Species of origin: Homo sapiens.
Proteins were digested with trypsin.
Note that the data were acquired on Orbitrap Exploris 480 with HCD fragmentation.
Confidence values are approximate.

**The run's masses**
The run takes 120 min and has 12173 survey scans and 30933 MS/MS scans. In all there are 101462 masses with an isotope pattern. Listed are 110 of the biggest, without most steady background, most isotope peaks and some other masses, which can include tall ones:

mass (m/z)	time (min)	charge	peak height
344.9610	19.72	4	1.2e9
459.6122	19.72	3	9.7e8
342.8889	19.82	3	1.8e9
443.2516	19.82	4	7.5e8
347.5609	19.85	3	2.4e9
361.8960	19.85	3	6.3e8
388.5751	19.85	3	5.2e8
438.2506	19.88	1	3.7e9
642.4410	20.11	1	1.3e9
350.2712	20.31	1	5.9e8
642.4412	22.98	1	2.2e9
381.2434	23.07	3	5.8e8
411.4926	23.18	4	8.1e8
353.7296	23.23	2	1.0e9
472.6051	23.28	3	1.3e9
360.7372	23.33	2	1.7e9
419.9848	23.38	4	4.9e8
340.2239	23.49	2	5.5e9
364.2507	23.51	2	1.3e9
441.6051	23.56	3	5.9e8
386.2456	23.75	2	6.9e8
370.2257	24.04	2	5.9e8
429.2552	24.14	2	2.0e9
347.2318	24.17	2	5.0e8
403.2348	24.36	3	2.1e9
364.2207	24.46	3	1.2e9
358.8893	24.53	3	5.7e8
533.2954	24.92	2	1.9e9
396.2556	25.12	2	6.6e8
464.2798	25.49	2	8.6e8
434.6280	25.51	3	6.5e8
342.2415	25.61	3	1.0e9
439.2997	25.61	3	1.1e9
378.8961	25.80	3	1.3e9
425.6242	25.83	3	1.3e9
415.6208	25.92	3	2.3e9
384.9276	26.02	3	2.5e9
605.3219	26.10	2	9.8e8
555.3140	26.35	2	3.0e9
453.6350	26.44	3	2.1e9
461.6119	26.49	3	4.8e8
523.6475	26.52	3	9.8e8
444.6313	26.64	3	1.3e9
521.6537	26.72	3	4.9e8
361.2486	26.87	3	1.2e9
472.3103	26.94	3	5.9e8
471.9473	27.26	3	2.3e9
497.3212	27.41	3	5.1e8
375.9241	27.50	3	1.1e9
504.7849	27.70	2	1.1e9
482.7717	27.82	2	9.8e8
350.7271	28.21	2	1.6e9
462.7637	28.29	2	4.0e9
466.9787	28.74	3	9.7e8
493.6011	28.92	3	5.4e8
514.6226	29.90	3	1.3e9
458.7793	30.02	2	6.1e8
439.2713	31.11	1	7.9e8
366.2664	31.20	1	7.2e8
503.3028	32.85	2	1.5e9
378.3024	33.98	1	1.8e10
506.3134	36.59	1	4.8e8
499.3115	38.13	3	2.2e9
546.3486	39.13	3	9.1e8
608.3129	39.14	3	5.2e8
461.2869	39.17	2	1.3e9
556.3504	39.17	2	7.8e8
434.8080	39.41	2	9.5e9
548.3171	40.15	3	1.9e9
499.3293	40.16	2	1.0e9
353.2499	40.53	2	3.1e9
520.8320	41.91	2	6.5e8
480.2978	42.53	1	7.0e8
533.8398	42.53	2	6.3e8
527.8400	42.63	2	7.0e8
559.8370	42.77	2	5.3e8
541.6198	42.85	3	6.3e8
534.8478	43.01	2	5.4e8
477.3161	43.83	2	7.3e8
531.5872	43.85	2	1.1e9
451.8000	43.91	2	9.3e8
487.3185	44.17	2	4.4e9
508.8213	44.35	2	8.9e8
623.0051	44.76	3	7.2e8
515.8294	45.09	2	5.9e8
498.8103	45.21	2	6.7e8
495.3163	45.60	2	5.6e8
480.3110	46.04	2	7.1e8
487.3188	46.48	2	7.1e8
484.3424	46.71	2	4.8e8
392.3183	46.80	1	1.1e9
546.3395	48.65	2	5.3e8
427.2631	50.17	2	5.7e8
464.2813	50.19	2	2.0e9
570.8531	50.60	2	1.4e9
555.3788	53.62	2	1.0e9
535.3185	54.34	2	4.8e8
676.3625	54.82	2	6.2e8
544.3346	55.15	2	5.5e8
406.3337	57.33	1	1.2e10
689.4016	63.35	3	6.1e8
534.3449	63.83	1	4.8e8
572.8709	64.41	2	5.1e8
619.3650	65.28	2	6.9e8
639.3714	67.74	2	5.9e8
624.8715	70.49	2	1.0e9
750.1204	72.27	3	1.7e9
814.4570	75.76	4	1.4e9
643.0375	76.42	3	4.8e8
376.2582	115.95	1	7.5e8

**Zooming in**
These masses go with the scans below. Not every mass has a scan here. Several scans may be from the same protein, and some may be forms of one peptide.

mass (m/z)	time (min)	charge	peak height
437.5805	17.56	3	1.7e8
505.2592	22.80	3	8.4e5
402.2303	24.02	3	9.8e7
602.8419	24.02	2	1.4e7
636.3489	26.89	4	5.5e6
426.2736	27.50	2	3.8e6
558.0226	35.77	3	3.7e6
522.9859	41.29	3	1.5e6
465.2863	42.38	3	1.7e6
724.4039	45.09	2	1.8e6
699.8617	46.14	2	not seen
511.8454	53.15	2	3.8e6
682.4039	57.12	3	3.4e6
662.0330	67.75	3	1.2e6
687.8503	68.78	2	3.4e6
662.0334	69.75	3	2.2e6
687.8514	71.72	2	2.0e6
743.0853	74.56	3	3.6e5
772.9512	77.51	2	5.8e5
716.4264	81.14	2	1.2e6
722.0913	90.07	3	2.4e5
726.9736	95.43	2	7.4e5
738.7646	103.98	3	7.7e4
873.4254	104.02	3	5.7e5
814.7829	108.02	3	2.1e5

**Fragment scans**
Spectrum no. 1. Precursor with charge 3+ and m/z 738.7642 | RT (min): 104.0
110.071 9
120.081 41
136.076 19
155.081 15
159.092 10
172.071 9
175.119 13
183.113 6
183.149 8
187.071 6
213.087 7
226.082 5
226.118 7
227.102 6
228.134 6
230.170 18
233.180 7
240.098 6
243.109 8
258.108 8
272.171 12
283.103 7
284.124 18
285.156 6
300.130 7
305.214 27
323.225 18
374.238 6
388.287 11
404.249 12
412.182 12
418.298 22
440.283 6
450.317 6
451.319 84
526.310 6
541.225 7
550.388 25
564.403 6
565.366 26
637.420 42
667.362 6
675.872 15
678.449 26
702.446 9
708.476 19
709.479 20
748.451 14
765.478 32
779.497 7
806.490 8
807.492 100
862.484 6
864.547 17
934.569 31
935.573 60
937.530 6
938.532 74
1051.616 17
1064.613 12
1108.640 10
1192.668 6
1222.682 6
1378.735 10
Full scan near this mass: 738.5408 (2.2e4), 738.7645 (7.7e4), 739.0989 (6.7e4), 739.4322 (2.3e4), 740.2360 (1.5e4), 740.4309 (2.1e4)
Best match: (+304.21)-LFLEMIGNQVQSVK(+304.21), probability 99%
Fragment matches: 451.319 is y1; 550.388 is y2; 637.420 is y3; 765.478 is y4; 864.547 is y5; 418.298 is b1; 565.366 is b2; 678.449 is b3; 807.492 is b4; 938.532 is b5; 1051.616 is b6; 1108.640 is b7; 1222.682 is b8; 748.451 is y4-NH3; 374.238 is y4-H2O(2+); 779.497 is a4; 172.071 is GN internal; 228.134 is QV internal; 243.109 is NQ internal; 285.156 is IGN internal; 300.130 is GNQ internal; 120.081 is Imm-F; 305.214 is cleaved tag

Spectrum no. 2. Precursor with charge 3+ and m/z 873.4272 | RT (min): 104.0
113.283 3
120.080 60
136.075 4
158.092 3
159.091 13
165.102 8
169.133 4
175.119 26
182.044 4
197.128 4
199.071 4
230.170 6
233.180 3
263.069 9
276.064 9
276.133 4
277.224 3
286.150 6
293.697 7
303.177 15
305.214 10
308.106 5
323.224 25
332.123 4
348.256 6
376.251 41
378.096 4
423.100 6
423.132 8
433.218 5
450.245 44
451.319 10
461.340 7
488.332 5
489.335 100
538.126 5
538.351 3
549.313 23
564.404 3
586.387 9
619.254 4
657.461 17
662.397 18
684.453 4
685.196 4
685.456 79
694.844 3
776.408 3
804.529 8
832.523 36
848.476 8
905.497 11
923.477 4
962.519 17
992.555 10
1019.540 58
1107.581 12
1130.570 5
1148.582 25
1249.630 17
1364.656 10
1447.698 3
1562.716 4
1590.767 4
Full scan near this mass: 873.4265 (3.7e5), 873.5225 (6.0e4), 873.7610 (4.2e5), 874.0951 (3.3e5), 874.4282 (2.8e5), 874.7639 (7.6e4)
Best match: (+304.21)-ALPVFC(+57.02)DM(+15.99)DTEGGGWLVFQR, probability 99%
Fragment matches: 175.119 is y1; 303.177 is y2; 450.245 is y3; 549.313 is y4; 662.397 is y5; 848.476 is y6; 905.497 is y7; 962.519 is y8; 1019.540 is y9; 1148.582 is y10; 1249.630 is y11; 1364.656 is y12; 376.251 is b1; 489.335 is b2; 586.387 is b3; 685.456 is b4; 832.523 is b5; 992.555 is b6; 1107.581 is b7; 158.092 is y1-NH3; 286.150 is y2-NH3; 433.218 is y3-NH3; 1130.570 is y10-H2O; 1447.698 is y13-CH4SO; 1562.716 is y14-CH4SO; 348.256 is a1; 461.340 is a2; 657.461 is a4; 804.529 is a5; 169.133 is PV-CO internal; 197.128 is PV internal; 263.069 is DM(+15.99) internal; 276.064 is C(+57.02)D internal; 276.133 is FQ internal; 308.106 is FC(+57.02) internal; 378.096 is DM(+15.99)D internal; 423.100 is C(+57.02)DM(+15.99) internal; 423.132 is FC(+57.02)D internal; 538.126 is C(+57.02)DM(+15.99)D internal; 619.254 is PVFC(+57.02)D internal; 120.080 is Imm-F; 159.091 is Imm-W; 305.214 is cleaved tag

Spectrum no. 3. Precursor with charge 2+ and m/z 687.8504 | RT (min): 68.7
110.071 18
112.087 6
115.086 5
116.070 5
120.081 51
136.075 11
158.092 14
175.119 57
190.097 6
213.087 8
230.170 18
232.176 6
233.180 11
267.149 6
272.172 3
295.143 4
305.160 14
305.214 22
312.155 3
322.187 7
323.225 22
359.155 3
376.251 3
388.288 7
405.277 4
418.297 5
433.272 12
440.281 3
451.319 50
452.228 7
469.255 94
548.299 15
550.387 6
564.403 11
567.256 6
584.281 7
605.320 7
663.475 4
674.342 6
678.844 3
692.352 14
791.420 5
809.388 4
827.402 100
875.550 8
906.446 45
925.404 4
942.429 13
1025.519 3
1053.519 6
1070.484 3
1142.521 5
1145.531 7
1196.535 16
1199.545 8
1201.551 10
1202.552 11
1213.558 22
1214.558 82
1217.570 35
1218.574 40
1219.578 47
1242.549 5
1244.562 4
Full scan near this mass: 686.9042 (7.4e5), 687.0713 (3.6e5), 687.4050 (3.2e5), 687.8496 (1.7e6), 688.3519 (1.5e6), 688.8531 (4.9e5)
Best match: (+304.21)-QDGSVDFFR, probability 99%
Fragment matches: 175.119 is y1; 322.187 is y2; 469.255 is y3; 584.281 is y4; 827.402 is y7; 942.429 is y8; 433.272 is b1; 548.299 is b2; 605.320 is b3; 692.352 is b4; 791.420 is b5; 906.446 is b6; 1053.519 is b7; 158.092 is y1-NH3; 305.160 is y2-NH3; 452.228 is y3-NH3; 567.256 is y4-NH3; 809.388 is y7-H2O; 925.404 is y8-NH3; 674.342 is b4-H2O; 405.277 is a1; 1025.519 is a7; 678.844 is parent-H2O(2+); 267.149 is FF-CO internal; 295.143 is FF internal; 359.155 is DGSV internal; 112.087 is Imm-R-NH3; 120.081 is Imm-F; 305.214 is cleaved tag

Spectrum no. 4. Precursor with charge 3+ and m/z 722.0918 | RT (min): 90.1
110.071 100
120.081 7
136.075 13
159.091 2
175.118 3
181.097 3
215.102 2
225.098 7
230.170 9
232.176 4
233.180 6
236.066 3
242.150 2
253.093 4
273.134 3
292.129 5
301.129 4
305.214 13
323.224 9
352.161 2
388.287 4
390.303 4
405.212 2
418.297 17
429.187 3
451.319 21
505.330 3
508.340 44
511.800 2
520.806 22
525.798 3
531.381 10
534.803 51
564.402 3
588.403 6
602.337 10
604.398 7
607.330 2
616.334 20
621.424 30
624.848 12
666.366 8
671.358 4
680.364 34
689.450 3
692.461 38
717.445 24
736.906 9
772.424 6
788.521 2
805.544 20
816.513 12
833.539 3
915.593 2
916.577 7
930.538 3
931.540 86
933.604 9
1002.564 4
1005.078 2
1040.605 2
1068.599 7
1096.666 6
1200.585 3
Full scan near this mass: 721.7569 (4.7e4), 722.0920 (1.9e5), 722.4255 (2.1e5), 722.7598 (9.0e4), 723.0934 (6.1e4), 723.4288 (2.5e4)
Best match: (+304.21)-LLGEVDHYQLALGK(+304.21), probability 99%
Fragment matches: 451.319 is y1; 508.340 is y2; 621.424 is y3; 692.461 is y4; 805.544 is y5; 933.604 is y6; 1096.666 is y7; 418.297 is b1; 531.381 is b2; 588.403 is b3; 717.445 is b4; 816.513 is b5; 931.540 is b6; 1068.599 is b7; 534.803 is b7(2+); 616.334 is b8(2+); 680.364 is b9(2+); 736.906 is b10(2+); 772.424 is b11(2+); 604.398 is y3-NH3; 788.521 is y5-NH3; 916.577 is y6-NH3; 666.366 is y9-NH3(2+); 525.798 is b7-H2O(2+); 607.330 is b8-H2O(2+); 671.358 is b9-H2O(2+); 390.303 is a1; 689.450 is a4; 1040.605 is a7; 215.102 is VD internal; 225.098 is DH-CO internal; 242.150 is QL internal; 253.093 is DH internal; 273.134 is HY-CO internal; 292.129 is YQ internal; 301.129 is HY internal; 352.161 is VDH internal; 405.212 is YQL internal; 429.187 is HYQ internal; 110.071 is Imm-H; 136.075 is Imm-Y; 305.214 is cleaved tag

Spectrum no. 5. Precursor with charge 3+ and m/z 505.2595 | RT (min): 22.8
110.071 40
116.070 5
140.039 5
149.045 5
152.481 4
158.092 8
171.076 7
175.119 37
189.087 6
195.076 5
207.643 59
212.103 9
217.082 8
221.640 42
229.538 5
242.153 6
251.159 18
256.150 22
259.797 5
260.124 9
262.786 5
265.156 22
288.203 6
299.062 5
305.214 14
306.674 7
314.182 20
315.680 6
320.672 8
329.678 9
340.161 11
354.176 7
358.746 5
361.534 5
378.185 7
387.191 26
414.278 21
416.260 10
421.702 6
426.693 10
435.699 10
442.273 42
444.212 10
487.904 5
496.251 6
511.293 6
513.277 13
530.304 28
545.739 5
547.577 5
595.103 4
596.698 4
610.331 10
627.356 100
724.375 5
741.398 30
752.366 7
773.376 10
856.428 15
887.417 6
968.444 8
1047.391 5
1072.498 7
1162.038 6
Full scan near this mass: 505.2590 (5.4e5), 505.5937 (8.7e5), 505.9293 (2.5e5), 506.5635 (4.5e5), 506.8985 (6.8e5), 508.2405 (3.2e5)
Best match: (+304.21)-HSEDNPNQIR, probability 99%
Fragment matches: 175.119 is y1; 288.203 is y2; 416.260 is y3; 530.304 is y4; 627.356 is y5; 314.182 is y5(2+); 741.398 is y6; 856.428 is y7; 1072.498 is y9; 442.273 is b1; 221.640 is b1(2+); 265.156 is b2(2+); 329.678 is b3(2+); 773.376 is b4; 387.191 is b4(2+); 887.417 is b5; 444.212 is b5(2+); 158.092 is y1-NH3; 513.277 is y4-NH3; 610.331 is y5-NH3; 724.375 is y6-NH3; 968.444 is y8-NH3; 511.293 is b2-H2O; 256.150 is b2-H2O(2+); 320.672 is b3-H2O(2+); 378.185 is b4-H2O(2+); 435.699 is b5-NH3(2+); 414.278 is a1; 189.087 is SE-CO internal; 212.103 is NP internal; 217.082 is SE internal; 340.161 is PNQ internal; 110.071 is Imm-H; 305.214 is cleaved tag

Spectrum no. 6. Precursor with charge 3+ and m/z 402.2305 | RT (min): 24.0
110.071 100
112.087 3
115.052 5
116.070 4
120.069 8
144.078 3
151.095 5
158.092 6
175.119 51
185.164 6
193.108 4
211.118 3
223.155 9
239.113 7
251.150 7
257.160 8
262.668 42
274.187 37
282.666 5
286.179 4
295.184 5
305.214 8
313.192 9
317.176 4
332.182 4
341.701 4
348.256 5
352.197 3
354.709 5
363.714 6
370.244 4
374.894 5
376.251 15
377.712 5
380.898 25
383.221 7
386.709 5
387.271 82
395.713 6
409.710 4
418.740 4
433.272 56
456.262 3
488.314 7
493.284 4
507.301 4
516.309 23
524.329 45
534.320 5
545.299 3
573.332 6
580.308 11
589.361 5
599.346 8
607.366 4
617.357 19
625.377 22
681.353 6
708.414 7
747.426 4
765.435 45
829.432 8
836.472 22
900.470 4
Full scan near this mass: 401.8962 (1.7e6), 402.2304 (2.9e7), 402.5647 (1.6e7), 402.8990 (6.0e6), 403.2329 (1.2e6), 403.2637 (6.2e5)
Best match: (+304.21)-AGM(+15.99)THIVR, probability 99%
Fragment matches: 175.119 is y1; 274.187 is y2; 387.271 is y3; 524.329 is y4; 262.668 is y4(2+); 625.377 is y5; 313.192 is y5(2+); 386.709 is y6(2+); 829.432 is y7; 376.251 is b1; 433.272 is b2; 580.308 is b3; 681.353 is b4; 409.710 is b5(2+); 158.092 is y1-NH3; 257.160 is y2-NH3; 370.244 is y3-NH3; 507.301 is y4-NH3; 607.366 is y5-H2O; 708.414 is y6-CH4SO; 354.709 is y6-CH4SO(2+); 765.435 is y7-CH4SO; 516.309 is b3-CH4SO; 617.357 is b4-CH4SO; 348.256 is a1; 380.898 is parent-CH4SO(3+); 211.118 is TH-CO internal; 223.155 is HI-CO internal; 239.113 is TH internal; 251.150 is HI internal; 352.197 is THI internal; 110.071 is Imm-H; 112.087 is Imm-R-NH3; 305.214 is cleaved tag

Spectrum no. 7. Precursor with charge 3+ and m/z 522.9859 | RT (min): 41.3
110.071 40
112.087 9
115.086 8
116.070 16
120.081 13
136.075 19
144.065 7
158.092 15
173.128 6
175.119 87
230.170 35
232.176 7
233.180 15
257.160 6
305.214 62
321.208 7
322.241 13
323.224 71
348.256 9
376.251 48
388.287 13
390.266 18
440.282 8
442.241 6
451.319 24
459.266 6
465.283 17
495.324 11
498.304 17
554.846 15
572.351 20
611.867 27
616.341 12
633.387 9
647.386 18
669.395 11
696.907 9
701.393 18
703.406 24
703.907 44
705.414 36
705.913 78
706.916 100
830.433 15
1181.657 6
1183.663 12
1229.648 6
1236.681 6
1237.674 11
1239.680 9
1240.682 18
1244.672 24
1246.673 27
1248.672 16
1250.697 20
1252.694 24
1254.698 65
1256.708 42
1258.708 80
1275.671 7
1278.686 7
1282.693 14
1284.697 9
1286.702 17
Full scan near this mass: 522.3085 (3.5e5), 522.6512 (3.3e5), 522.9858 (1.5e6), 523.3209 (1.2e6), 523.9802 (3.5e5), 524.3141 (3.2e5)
Best match: (+304.21)-K(+304.21)EELNAVR, probability 99%
Fragment matches: 175.119 is y1; 459.266 is y4; 572.351 is y5; 701.393 is y6; 830.433 is y7; 498.304 is b3(2+); 554.846 is b4(2+); 611.867 is b5(2+); 647.386 is b6(2+); 158.092 is y1-NH3; 257.160 is y2-NH3; 442.241 is y4-NH3; 112.087 is Imm-R-NH3; 305.214 is cleaved tag

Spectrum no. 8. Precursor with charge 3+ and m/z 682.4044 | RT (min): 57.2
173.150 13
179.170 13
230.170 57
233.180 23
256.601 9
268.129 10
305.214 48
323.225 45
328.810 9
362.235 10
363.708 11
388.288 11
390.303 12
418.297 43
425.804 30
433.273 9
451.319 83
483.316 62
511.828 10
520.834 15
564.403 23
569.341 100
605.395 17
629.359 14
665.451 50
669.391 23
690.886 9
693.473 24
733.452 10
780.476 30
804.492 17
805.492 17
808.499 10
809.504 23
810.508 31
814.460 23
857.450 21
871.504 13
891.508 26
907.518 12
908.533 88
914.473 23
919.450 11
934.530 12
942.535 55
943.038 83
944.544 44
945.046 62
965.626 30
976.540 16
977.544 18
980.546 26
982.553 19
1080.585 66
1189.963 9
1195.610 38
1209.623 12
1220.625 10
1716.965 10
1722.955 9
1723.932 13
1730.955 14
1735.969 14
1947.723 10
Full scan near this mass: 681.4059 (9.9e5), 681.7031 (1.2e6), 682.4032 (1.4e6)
Best match: (+304.21)-IK(+304.21)N(+0.98)GDQDTLK(+304.21), probability 99%
Fragment matches: 451.319 is y1; 564.403 is y2; 665.451 is y3; 780.476 is y4; 908.533 is y5; 1080.585 is y7; 1195.610 is y8; 814.460 is y9(2+); 418.297 is b1; 425.804 is b2(2+); 965.626 is b3; 483.316 is b3(2+); 511.828 is b4(2+); 569.341 is b5(2+); 690.886 is b7(2+); 891.508 is y5-NH3; 390.303 is a1; 305.214 is cleaved tag

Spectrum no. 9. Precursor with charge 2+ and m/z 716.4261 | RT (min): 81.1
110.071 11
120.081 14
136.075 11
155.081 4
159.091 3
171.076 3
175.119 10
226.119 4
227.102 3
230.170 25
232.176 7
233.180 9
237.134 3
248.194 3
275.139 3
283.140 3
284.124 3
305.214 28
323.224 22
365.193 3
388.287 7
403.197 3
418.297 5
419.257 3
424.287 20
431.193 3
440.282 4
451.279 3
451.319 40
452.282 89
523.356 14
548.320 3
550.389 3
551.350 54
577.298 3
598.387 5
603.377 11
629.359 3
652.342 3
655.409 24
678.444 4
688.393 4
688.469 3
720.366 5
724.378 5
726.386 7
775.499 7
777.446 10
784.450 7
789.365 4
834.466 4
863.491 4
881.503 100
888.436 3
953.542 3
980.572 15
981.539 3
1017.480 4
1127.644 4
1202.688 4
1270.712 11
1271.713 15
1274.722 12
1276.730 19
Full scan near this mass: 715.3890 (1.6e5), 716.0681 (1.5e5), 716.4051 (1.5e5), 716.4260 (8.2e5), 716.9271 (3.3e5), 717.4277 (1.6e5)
Best match: (+304.21)-FVPEGFK(+304.21), probability 99%
Fragment matches: 451.319 is y1; 598.387 is y2; 655.409 is y3; 784.450 is y4; 881.503 is y5; 980.572 is y6; 452.282 is b1; 551.350 is b2; 777.446 is b4; 834.466 is b5; 981.539 is b6; 863.491 is y5-H2O; 424.287 is a1; 523.356 is a2; 953.542 is a6; 227.102 is PE internal; 284.124 is PEG internal; 431.193 is PEGF internal; 120.081 is Imm-F; 305.214 is cleaved tag

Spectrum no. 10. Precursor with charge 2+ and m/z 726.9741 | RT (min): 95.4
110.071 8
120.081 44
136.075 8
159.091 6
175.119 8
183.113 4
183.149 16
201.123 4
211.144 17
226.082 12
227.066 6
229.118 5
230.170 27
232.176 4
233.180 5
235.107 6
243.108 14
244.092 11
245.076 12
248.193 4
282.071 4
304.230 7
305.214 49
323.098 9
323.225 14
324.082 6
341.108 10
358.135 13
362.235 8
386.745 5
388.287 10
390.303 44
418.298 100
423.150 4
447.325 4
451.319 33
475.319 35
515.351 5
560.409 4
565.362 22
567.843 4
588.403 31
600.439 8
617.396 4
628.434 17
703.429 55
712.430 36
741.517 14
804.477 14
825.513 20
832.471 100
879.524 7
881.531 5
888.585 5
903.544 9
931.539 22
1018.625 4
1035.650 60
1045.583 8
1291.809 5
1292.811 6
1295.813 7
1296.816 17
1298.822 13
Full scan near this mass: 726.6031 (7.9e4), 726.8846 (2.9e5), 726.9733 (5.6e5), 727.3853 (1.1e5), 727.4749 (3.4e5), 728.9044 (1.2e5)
Best match: (+304.21)-LPIIFNK(+304.21), probability 99%
Fragment matches: 451.319 is y1; 565.362 is y2; 712.430 is y3; 825.513 is y4; 1035.650 is y6; 418.298 is b1; 515.351 is b2; 628.434 is b3; 741.517 is b4; 888.585 is b5; 1018.625 is y6-NH3; 390.303 is a1; 600.439 is a3; 120.081 is Imm-F; 305.214 is cleaved tag

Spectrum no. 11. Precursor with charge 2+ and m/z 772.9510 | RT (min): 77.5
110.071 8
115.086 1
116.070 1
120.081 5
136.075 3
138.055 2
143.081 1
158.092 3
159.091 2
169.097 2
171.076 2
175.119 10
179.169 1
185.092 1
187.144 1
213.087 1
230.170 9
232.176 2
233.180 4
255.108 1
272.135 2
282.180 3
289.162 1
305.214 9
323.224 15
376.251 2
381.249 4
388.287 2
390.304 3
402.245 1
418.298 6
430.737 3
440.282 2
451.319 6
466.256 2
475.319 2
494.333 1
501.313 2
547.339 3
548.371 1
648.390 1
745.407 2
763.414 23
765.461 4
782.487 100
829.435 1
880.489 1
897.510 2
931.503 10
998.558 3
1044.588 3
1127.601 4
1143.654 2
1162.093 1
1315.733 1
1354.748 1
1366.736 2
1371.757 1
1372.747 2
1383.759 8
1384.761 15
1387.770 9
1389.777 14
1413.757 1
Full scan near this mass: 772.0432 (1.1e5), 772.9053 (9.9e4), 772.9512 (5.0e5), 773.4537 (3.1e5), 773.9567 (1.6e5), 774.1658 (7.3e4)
Best match: (+304.21)-LETDPAIVINR, probability 99%
Fragment matches: 175.119 is y1; 289.162 is y2; 402.245 is y3; 501.313 is y4; 782.487 is y7; 897.510 is y8; 998.558 is y9; 1127.601 is y10; 418.298 is b1; 547.339 is b2; 648.390 is b3; 763.414 is b4; 931.503 is b6; 1044.588 is b7; 1143.654 is b8; 158.092 is y1-NH3; 272.135 is y2-NH3; 765.461 is y7-NH3; 880.489 is y8-NH3; 745.407 is b4-H2O; 390.304 is a1; 169.097 is PA internal; 185.092 is DP-CO internal; 213.087 is DP internal; 282.180 is PAI internal; 381.249 is PAIV internal; 440.282 is IVIN internal; 494.333 is PAIVI internal; 305.214 is cleaved tag

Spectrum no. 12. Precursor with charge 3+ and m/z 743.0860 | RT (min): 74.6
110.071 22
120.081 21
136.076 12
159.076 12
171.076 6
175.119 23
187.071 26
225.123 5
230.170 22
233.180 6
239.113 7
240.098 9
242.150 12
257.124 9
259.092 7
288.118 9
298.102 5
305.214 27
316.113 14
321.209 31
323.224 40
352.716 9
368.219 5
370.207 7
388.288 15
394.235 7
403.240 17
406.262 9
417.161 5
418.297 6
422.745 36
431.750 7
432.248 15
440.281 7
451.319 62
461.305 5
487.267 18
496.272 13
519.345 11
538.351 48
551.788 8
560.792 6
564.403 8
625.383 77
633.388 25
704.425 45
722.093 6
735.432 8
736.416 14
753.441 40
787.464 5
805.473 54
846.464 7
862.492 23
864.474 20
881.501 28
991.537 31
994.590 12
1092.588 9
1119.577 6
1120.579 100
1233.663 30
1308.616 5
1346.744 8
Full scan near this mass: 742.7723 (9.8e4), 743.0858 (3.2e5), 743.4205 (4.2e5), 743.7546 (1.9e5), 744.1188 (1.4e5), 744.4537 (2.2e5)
Best match: (+304.21)-TLNATGEEIIQQSSK(+304.21), probability 99%
Fragment matches: 451.319 is y1; 538.351 is y2; 625.383 is y3; 753.441 is y4; 881.501 is y5; 994.590 is y6; 406.262 is b1; 519.345 is b2; 633.388 is b3; 704.425 is b4; 805.473 is b5; 862.492 is b6; 991.537 is b7; 1120.579 is b8; 1233.663 is b9; 1346.744 is b10; 735.432 is y4-H2O; 736.416 is y4-NH3; 368.219 is y4-H2O(2+); 864.474 is y5-NH3; 432.248 is y5-H2O(2+); 787.464 is b5-H2O; 1092.588 is a8; 159.076 is TG internal; 187.071 is GE internal; 242.150 is IQ internal; 257.124 is QQ internal; 259.092 is EE internal; 288.118 is TGE internal; 298.102 is GEE-H2O internal; 316.113 is GEE internal; 370.207 is IQQ internal; 417.161 is TGEE internal; 305.214 is cleaved tag

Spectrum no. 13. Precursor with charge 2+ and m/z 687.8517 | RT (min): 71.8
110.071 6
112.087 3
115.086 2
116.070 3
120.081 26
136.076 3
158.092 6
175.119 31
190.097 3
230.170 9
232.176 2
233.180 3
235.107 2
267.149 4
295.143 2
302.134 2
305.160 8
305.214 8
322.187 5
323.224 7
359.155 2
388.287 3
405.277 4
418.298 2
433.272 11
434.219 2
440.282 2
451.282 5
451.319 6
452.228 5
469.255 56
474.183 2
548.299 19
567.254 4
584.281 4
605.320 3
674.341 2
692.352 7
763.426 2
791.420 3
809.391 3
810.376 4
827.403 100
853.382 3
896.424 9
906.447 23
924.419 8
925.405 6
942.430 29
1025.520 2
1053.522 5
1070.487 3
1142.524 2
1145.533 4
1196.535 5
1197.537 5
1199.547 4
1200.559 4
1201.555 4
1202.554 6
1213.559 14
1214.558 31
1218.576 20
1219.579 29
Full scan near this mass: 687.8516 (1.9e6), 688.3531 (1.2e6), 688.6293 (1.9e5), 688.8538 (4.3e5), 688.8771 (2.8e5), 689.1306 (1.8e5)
Same precursor as scan 3, but 3 min later. Recurring here: that scan's b6, b7, y1, y2, y3, y4, y7 and y8.
Best match: (+304.21)-QDGSVDFFR, probability 99%
Fragment matches: 175.119 is y1; 322.187 is y2; 469.255 is y3; 584.281 is y4; 827.403 is y7; 942.430 is y8; 433.272 is b1; 548.299 is b2; 605.320 is b3; 692.352 is b4; 791.420 is b5; 906.447 is b6; 1053.522 is b7; 158.092 is y1-NH3; 305.160 is y2-NH3; 452.228 is y3-NH3; 567.254 is y4-NH3; 809.391 is y7-H2O; 810.376 is y7-NH3; 924.419 is y8-H2O; 925.405 is y8-NH3; 674.341 is b4-H2O; 405.277 is a1; 763.426 is a5; 1025.520 is a7; 267.149 is FF-CO internal; 295.143 is FF internal; 302.134 is SVD internal; 359.155 is DGSV internal; 112.087 is Imm-R-NH3; 120.081 is Imm-F; 305.214 is cleaved tag

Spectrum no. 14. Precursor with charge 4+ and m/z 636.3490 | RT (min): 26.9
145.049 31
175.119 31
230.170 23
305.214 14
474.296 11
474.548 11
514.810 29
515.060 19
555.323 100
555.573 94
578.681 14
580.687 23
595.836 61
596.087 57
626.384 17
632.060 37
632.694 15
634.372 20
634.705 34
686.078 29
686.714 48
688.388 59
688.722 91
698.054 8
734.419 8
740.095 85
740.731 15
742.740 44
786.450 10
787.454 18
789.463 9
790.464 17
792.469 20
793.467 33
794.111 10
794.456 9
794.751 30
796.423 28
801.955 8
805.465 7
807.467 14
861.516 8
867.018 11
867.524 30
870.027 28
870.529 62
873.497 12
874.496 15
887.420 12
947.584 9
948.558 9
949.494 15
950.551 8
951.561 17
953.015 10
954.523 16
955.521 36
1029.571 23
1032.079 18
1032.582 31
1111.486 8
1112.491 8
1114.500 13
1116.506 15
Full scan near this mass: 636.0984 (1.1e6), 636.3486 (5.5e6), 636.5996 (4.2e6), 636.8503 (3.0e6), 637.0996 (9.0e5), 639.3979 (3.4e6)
Best match: unassigned

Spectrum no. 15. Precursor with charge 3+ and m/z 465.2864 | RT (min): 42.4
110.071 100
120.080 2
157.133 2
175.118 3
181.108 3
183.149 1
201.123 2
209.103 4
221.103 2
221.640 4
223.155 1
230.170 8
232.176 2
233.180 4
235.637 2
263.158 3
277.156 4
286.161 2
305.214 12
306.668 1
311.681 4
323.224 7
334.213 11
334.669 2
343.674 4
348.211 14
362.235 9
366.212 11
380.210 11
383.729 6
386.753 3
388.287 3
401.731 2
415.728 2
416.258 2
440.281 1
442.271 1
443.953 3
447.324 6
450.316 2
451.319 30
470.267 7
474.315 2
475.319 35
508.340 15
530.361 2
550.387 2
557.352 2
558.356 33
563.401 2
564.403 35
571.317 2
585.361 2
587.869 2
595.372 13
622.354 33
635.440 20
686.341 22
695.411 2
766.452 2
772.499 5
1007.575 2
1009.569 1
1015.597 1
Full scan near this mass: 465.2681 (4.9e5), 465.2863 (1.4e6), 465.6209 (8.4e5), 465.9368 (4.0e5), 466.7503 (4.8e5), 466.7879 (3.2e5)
Best match: (+304.21)-GLM(+15.99)HALK(+304.21), probability 99%
Fragment matches: 451.319 is y1; 564.403 is y2; 635.440 is y3; 772.499 is y4; 386.753 is y4(2+); 362.235 is b1; 475.319 is b2; 622.354 is b3; 380.210 is b4(2+); 415.728 is b5(2+); 1015.597 is y6-NH3; 558.356 is b3-CH4SO; 695.411 is b4-CH4SO; 766.452 is b5-CH4SO; 447.324 is a2; 443.953 is parent-CH4SO(3+); 181.108 is HA-CO internal; 209.103 is HA internal; 110.071 is Imm-H; 305.214 is cleaved tag

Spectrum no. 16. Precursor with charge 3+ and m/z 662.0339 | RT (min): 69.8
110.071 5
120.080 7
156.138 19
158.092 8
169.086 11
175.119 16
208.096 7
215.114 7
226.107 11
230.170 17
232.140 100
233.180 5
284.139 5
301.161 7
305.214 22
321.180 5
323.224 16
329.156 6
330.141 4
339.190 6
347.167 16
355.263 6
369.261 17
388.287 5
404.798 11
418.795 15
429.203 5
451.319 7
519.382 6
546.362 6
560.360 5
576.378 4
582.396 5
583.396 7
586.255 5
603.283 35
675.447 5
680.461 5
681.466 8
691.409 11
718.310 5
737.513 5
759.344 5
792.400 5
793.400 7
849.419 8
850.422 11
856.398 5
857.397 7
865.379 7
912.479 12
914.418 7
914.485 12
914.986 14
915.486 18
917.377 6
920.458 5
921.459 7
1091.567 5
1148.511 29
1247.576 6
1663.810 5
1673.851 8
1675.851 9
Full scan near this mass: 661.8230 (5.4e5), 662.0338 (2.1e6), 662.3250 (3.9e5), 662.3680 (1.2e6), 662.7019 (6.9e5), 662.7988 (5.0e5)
Best match: (+304.21)-K(+304.21)VPWFDQQN(+0.98)GR, probability 99%
Fragment matches: 175.119 is y1; 232.140 is y2; 347.167 is y3; 603.283 is y5; 718.310 is y6; 865.379 is y7; 1148.511 is y9; 1247.576 is y10; 737.513 is b1; 369.261 is b1(2+); 418.795 is b2(2+); 560.360 is b4(2+); 691.409 is b6(2+); 158.092 is y1-NH3; 215.114 is y2-NH3; 329.156 is y3-H2O; 330.141 is y3-NH3; 586.255 is y5-NH3; 284.139 is PW internal; 120.080 is Imm-F; 305.214 is cleaved tag

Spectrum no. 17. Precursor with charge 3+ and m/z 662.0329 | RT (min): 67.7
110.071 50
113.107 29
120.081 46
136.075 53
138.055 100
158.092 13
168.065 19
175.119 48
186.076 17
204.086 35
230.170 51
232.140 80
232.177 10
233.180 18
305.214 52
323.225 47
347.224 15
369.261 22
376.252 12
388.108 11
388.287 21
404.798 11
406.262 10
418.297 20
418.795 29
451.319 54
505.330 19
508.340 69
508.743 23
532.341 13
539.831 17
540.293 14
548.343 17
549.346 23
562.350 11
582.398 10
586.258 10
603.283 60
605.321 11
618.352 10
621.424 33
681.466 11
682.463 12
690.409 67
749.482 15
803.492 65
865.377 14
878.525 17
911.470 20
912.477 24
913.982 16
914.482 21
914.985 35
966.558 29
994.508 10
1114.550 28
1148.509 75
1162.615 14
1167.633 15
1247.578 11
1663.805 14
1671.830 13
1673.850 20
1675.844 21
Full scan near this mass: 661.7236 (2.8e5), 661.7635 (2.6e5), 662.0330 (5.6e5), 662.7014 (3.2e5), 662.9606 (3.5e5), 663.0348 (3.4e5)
Same precursor as scan 16, but 2 min earlier. Shared peaks include scan 16's b1(2+), b2(2+), y1, y2, y5, y7, y9 and y10.
Best match: (+304.21)-K(+304.21)VPWFDQQN(+0.98)GR, probability 98%
Fragment matches: 175.119 is y1; 232.140 is y2; 603.283 is y5; 865.377 is y7; 1148.509 is y9; 1247.578 is y10; 369.261 is b1(2+); 418.795 is b2(2+); 158.092 is y1-NH3; 586.258 is y5-NH3; 120.081 is Imm-F; 305.214 is cleaved tag

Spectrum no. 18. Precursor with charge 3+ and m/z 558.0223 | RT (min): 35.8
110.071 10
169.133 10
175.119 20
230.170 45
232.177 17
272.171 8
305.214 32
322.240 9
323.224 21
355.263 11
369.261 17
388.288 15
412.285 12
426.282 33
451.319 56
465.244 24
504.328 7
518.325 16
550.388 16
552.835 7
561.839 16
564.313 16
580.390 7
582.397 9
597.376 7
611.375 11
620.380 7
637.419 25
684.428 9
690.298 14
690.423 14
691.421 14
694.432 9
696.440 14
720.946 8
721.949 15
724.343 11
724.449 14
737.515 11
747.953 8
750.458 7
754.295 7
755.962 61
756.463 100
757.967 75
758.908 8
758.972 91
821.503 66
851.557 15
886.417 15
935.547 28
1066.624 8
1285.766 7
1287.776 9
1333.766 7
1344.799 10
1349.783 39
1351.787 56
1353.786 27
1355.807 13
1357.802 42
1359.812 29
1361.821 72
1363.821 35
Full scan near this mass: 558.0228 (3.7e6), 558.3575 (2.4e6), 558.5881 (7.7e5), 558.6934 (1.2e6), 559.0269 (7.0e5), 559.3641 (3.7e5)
Best match: (+304.21)-K(+304.21)NPSSVK(+304.21), probability 99%
Fragment matches: 451.319 is y1; 550.388 is y2; 637.419 is y3; 724.449 is y4; 821.503 is y5; 935.547 is y6; 737.515 is b1; 369.261 is b1(2+); 851.557 is b2; 426.282 is b2(2+); 518.325 is b4(2+); 561.839 is b5(2+); 611.375 is b6(2+); 552.835 is b5-H2O(2+); 305.214 is cleaved tag

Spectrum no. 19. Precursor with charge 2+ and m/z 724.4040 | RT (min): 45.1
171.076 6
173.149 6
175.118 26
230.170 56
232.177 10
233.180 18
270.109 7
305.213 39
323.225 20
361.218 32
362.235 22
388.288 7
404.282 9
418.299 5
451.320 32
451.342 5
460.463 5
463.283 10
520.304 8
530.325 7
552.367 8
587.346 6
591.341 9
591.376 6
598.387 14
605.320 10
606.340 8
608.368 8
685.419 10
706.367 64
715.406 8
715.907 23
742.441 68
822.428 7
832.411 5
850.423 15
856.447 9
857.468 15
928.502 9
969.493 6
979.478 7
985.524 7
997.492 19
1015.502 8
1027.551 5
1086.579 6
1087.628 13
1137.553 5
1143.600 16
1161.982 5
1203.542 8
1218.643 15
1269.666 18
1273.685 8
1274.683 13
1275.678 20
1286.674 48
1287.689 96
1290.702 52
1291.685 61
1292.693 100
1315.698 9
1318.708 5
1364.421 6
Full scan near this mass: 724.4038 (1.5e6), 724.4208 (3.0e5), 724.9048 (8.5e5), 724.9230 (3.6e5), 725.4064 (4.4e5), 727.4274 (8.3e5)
Best match: (+304.21)-GTGAN(+0.98)GSFK(+304.21), probability 99%
Fragment matches: 451.320 is y1; 598.387 is y2; 685.419 is y3; 742.441 is y4; 857.468 is y5; 928.502 is y6; 985.524 is y7; 1086.579 is y8; 362.235 is b1; 463.283 is b2; 520.304 is b3; 591.341 is b4; 706.367 is b5; 850.423 is b7; 997.492 is b8; 832.411 is b7-H2O; 979.478 is b8-H2O; 822.428 is a7; 969.493 is a8; 715.406 is parent-H2O(2+); 305.213 is cleaved tag

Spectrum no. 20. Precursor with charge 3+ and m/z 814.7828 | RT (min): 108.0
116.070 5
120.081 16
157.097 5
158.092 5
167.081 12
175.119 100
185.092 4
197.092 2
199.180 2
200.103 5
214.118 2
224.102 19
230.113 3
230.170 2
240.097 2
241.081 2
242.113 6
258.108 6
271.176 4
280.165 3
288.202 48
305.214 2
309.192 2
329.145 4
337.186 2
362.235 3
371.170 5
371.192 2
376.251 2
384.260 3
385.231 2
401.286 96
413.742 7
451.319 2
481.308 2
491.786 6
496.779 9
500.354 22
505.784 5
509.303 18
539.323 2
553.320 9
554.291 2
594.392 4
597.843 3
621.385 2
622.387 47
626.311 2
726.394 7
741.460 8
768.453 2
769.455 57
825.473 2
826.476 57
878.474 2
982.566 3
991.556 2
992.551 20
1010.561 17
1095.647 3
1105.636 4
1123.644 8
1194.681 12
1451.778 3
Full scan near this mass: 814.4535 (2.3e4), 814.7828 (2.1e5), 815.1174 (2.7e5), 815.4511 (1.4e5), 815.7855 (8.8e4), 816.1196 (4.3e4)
Best match: (+304.21)-GFLFGPSLAQELGLGC(+47.98)VLIR, probability 85%
Fragment matches: 175.119 is y1; 288.202 is y2; 401.286 is y3; 500.354 is y4; 878.474 is y8; 991.556 is y9; 362.235 is b1; 509.303 is b2; 622.387 is b3; 769.455 is b4; 826.476 is b5; 1010.561 is b7; 1123.644 is b8; 1194.681 is b9; 1451.778 is b11; 158.092 is y1-NH3; 271.176 is y2-NH3; 384.260 is y3-NH3; 992.551 is b7-H2O; 1105.636 is b8-H2O; 481.308 is a2; 594.392 is a3; 741.460 is a4; 982.566 is a7; 1095.647 is a8; 157.097 is PS-CO internal; 167.081 is PS-H2O internal; 185.092 is PS internal; 200.103 is AQ internal; 224.102 is GPS-H2O internal; 230.113 is QE-CO internal; 240.097 is QE-H2O internal; 242.113 is GPS internal; 258.108 is QE internal; 329.145 is AQE internal; 371.192 is QEL internal; 626.311 is PSLAQE internal; 120.081 is Imm-F; 305.214 is cleaved tag

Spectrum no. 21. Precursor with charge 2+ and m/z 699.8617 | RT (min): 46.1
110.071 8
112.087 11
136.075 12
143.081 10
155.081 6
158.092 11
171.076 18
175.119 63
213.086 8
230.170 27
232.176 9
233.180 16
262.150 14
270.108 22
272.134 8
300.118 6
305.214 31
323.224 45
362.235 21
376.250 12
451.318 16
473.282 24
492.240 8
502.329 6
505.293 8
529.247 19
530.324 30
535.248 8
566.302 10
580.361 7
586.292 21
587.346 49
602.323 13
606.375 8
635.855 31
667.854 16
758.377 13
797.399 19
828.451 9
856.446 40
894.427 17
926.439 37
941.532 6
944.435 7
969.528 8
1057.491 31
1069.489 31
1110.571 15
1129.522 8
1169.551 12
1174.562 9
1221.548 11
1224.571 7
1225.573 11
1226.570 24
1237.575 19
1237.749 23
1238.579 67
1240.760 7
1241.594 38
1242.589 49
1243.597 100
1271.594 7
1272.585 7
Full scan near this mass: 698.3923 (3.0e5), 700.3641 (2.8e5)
Best match: (+304.21)-AQ(+0.98)YEEIANR, probability 99%
Fragment matches: 175.119 is y1; 473.282 is y4; 602.323 is y5; 894.427 is y7; 376.250 is b1; 505.293 is b2; 797.399 is b4; 926.439 is b5; 1110.571 is b7; 158.092 is y1-NH3; 272.134 is y2-NH3; 112.087 is Imm-R-NH3; 136.075 is Imm-Y; 305.214 is cleaved tag

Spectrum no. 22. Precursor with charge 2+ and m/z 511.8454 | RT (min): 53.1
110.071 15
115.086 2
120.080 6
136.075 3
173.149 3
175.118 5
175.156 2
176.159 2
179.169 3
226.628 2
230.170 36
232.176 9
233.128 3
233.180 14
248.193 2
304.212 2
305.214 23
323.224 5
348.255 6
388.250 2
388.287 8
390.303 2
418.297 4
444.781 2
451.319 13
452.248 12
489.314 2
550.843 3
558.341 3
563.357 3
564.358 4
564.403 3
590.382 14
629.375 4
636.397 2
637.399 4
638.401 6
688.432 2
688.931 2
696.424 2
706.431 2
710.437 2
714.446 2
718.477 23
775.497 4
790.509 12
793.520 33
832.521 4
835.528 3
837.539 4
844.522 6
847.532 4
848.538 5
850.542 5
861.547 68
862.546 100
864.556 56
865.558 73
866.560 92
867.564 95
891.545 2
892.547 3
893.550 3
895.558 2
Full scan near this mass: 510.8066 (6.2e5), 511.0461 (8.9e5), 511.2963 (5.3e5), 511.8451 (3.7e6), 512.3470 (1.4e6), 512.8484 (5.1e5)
Best match: unidentified

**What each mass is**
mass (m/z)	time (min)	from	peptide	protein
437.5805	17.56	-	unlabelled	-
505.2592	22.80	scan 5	(+304.21)-HSEDNPNQIR	DMD
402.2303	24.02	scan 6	(+304.21)-AGM(+15.99)THIVR	RPL3
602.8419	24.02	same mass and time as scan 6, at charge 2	(+304.21)-AGM(+15.99)THIVR	RPL3
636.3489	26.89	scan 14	unlabelled	-
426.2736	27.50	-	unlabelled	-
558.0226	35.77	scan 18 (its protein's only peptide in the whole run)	(+304.21)-K(+304.21)NPSSVK(+304.21)	VAC14 (rests on one peptide)
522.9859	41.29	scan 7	(+304.21)-K(+304.21)EELNAVR	DMD
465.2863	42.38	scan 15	(+304.21)-GLM(+15.99)HALK(+304.21)	TNFRSF11B
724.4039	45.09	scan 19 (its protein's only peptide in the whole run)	(+304.21)-GTGAN(+0.98)GSFK(+304.21)	H1-10 (rests on one peptide)
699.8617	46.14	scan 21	(+304.21)-AQ(+0.98)YEEIANR	KRT5 (or a close relative), a contaminant
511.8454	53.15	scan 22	unlabelled	-
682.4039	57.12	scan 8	(+304.21)-IK(+304.21)N(+0.98)GDQDTLK(+304.21)	TNFRSF11B
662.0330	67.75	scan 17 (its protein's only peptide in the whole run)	(+304.21)-K(+304.21)VPWFDQQN(+0.98)GR	H1-10 (rests on one peptide)
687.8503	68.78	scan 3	(+304.21)-QDGSVDFFR	FCN3
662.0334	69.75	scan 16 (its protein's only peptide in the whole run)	(+304.21)-K(+304.21)VPWFDQQN(+0.98)GR	H1-10 (rests on one peptide)
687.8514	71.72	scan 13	(+304.21)-QDGSVDFFR	FCN3
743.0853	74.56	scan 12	(+304.21)-TLNATGEEIIQQSSK(+304.21)	DMD
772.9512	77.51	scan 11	(+304.21)-LETDPAIVINR	PPCS
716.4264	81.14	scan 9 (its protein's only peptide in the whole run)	(+304.21)-FVPEGFK(+304.21)	MICAL1 (rests on one peptide)
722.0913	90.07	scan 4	(+304.21)-LLGEVDHYQLALGK(+304.21)	FCN3
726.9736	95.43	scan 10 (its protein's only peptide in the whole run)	(+304.21)-LPIIFNK(+304.21)	C1QTNF7 (rests on one peptide)
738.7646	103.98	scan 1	(+304.21)-LFLEMIGNQVQSVK(+304.21)	TNFRSF11B
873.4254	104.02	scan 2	(+304.21)-ALPVFC(+57.02)DM(+15.99)DTEGGGWLVFQR	FCN3
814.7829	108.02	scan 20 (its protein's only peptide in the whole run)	(+304.21)-GFLFGPSLAQELGLGC(+47.98)VLIR	APRT (rests on one peptide)

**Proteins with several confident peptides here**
- Scans 1, 8 and 15: 3 peptides of Tumor necrosis factor receptor superfamily member 11B (TNFRSF11B, O00300). These scans cover residues 334-350 and 384-397 of its 401 residues.
- Scans 2, 3, 4 and 13: 3 peptides of Ficolin-3 (FCN3, O75636). These scans cover residues 116-135, 137-145 and 200-213 of its 299 residues.
- Scans 5, 7 and 12: 3 peptides of Dystrophin (DMD, P11532). These scans cover residues 1315-1324, 1923-1930 and 2161-2175 of its 3685 residues.
- Scans 16, 17 and 19: 2 peptides of Histone H1.10 (H1-10, Q92522). These scans cover residues 76-86 and 107-115 of its 213 residues.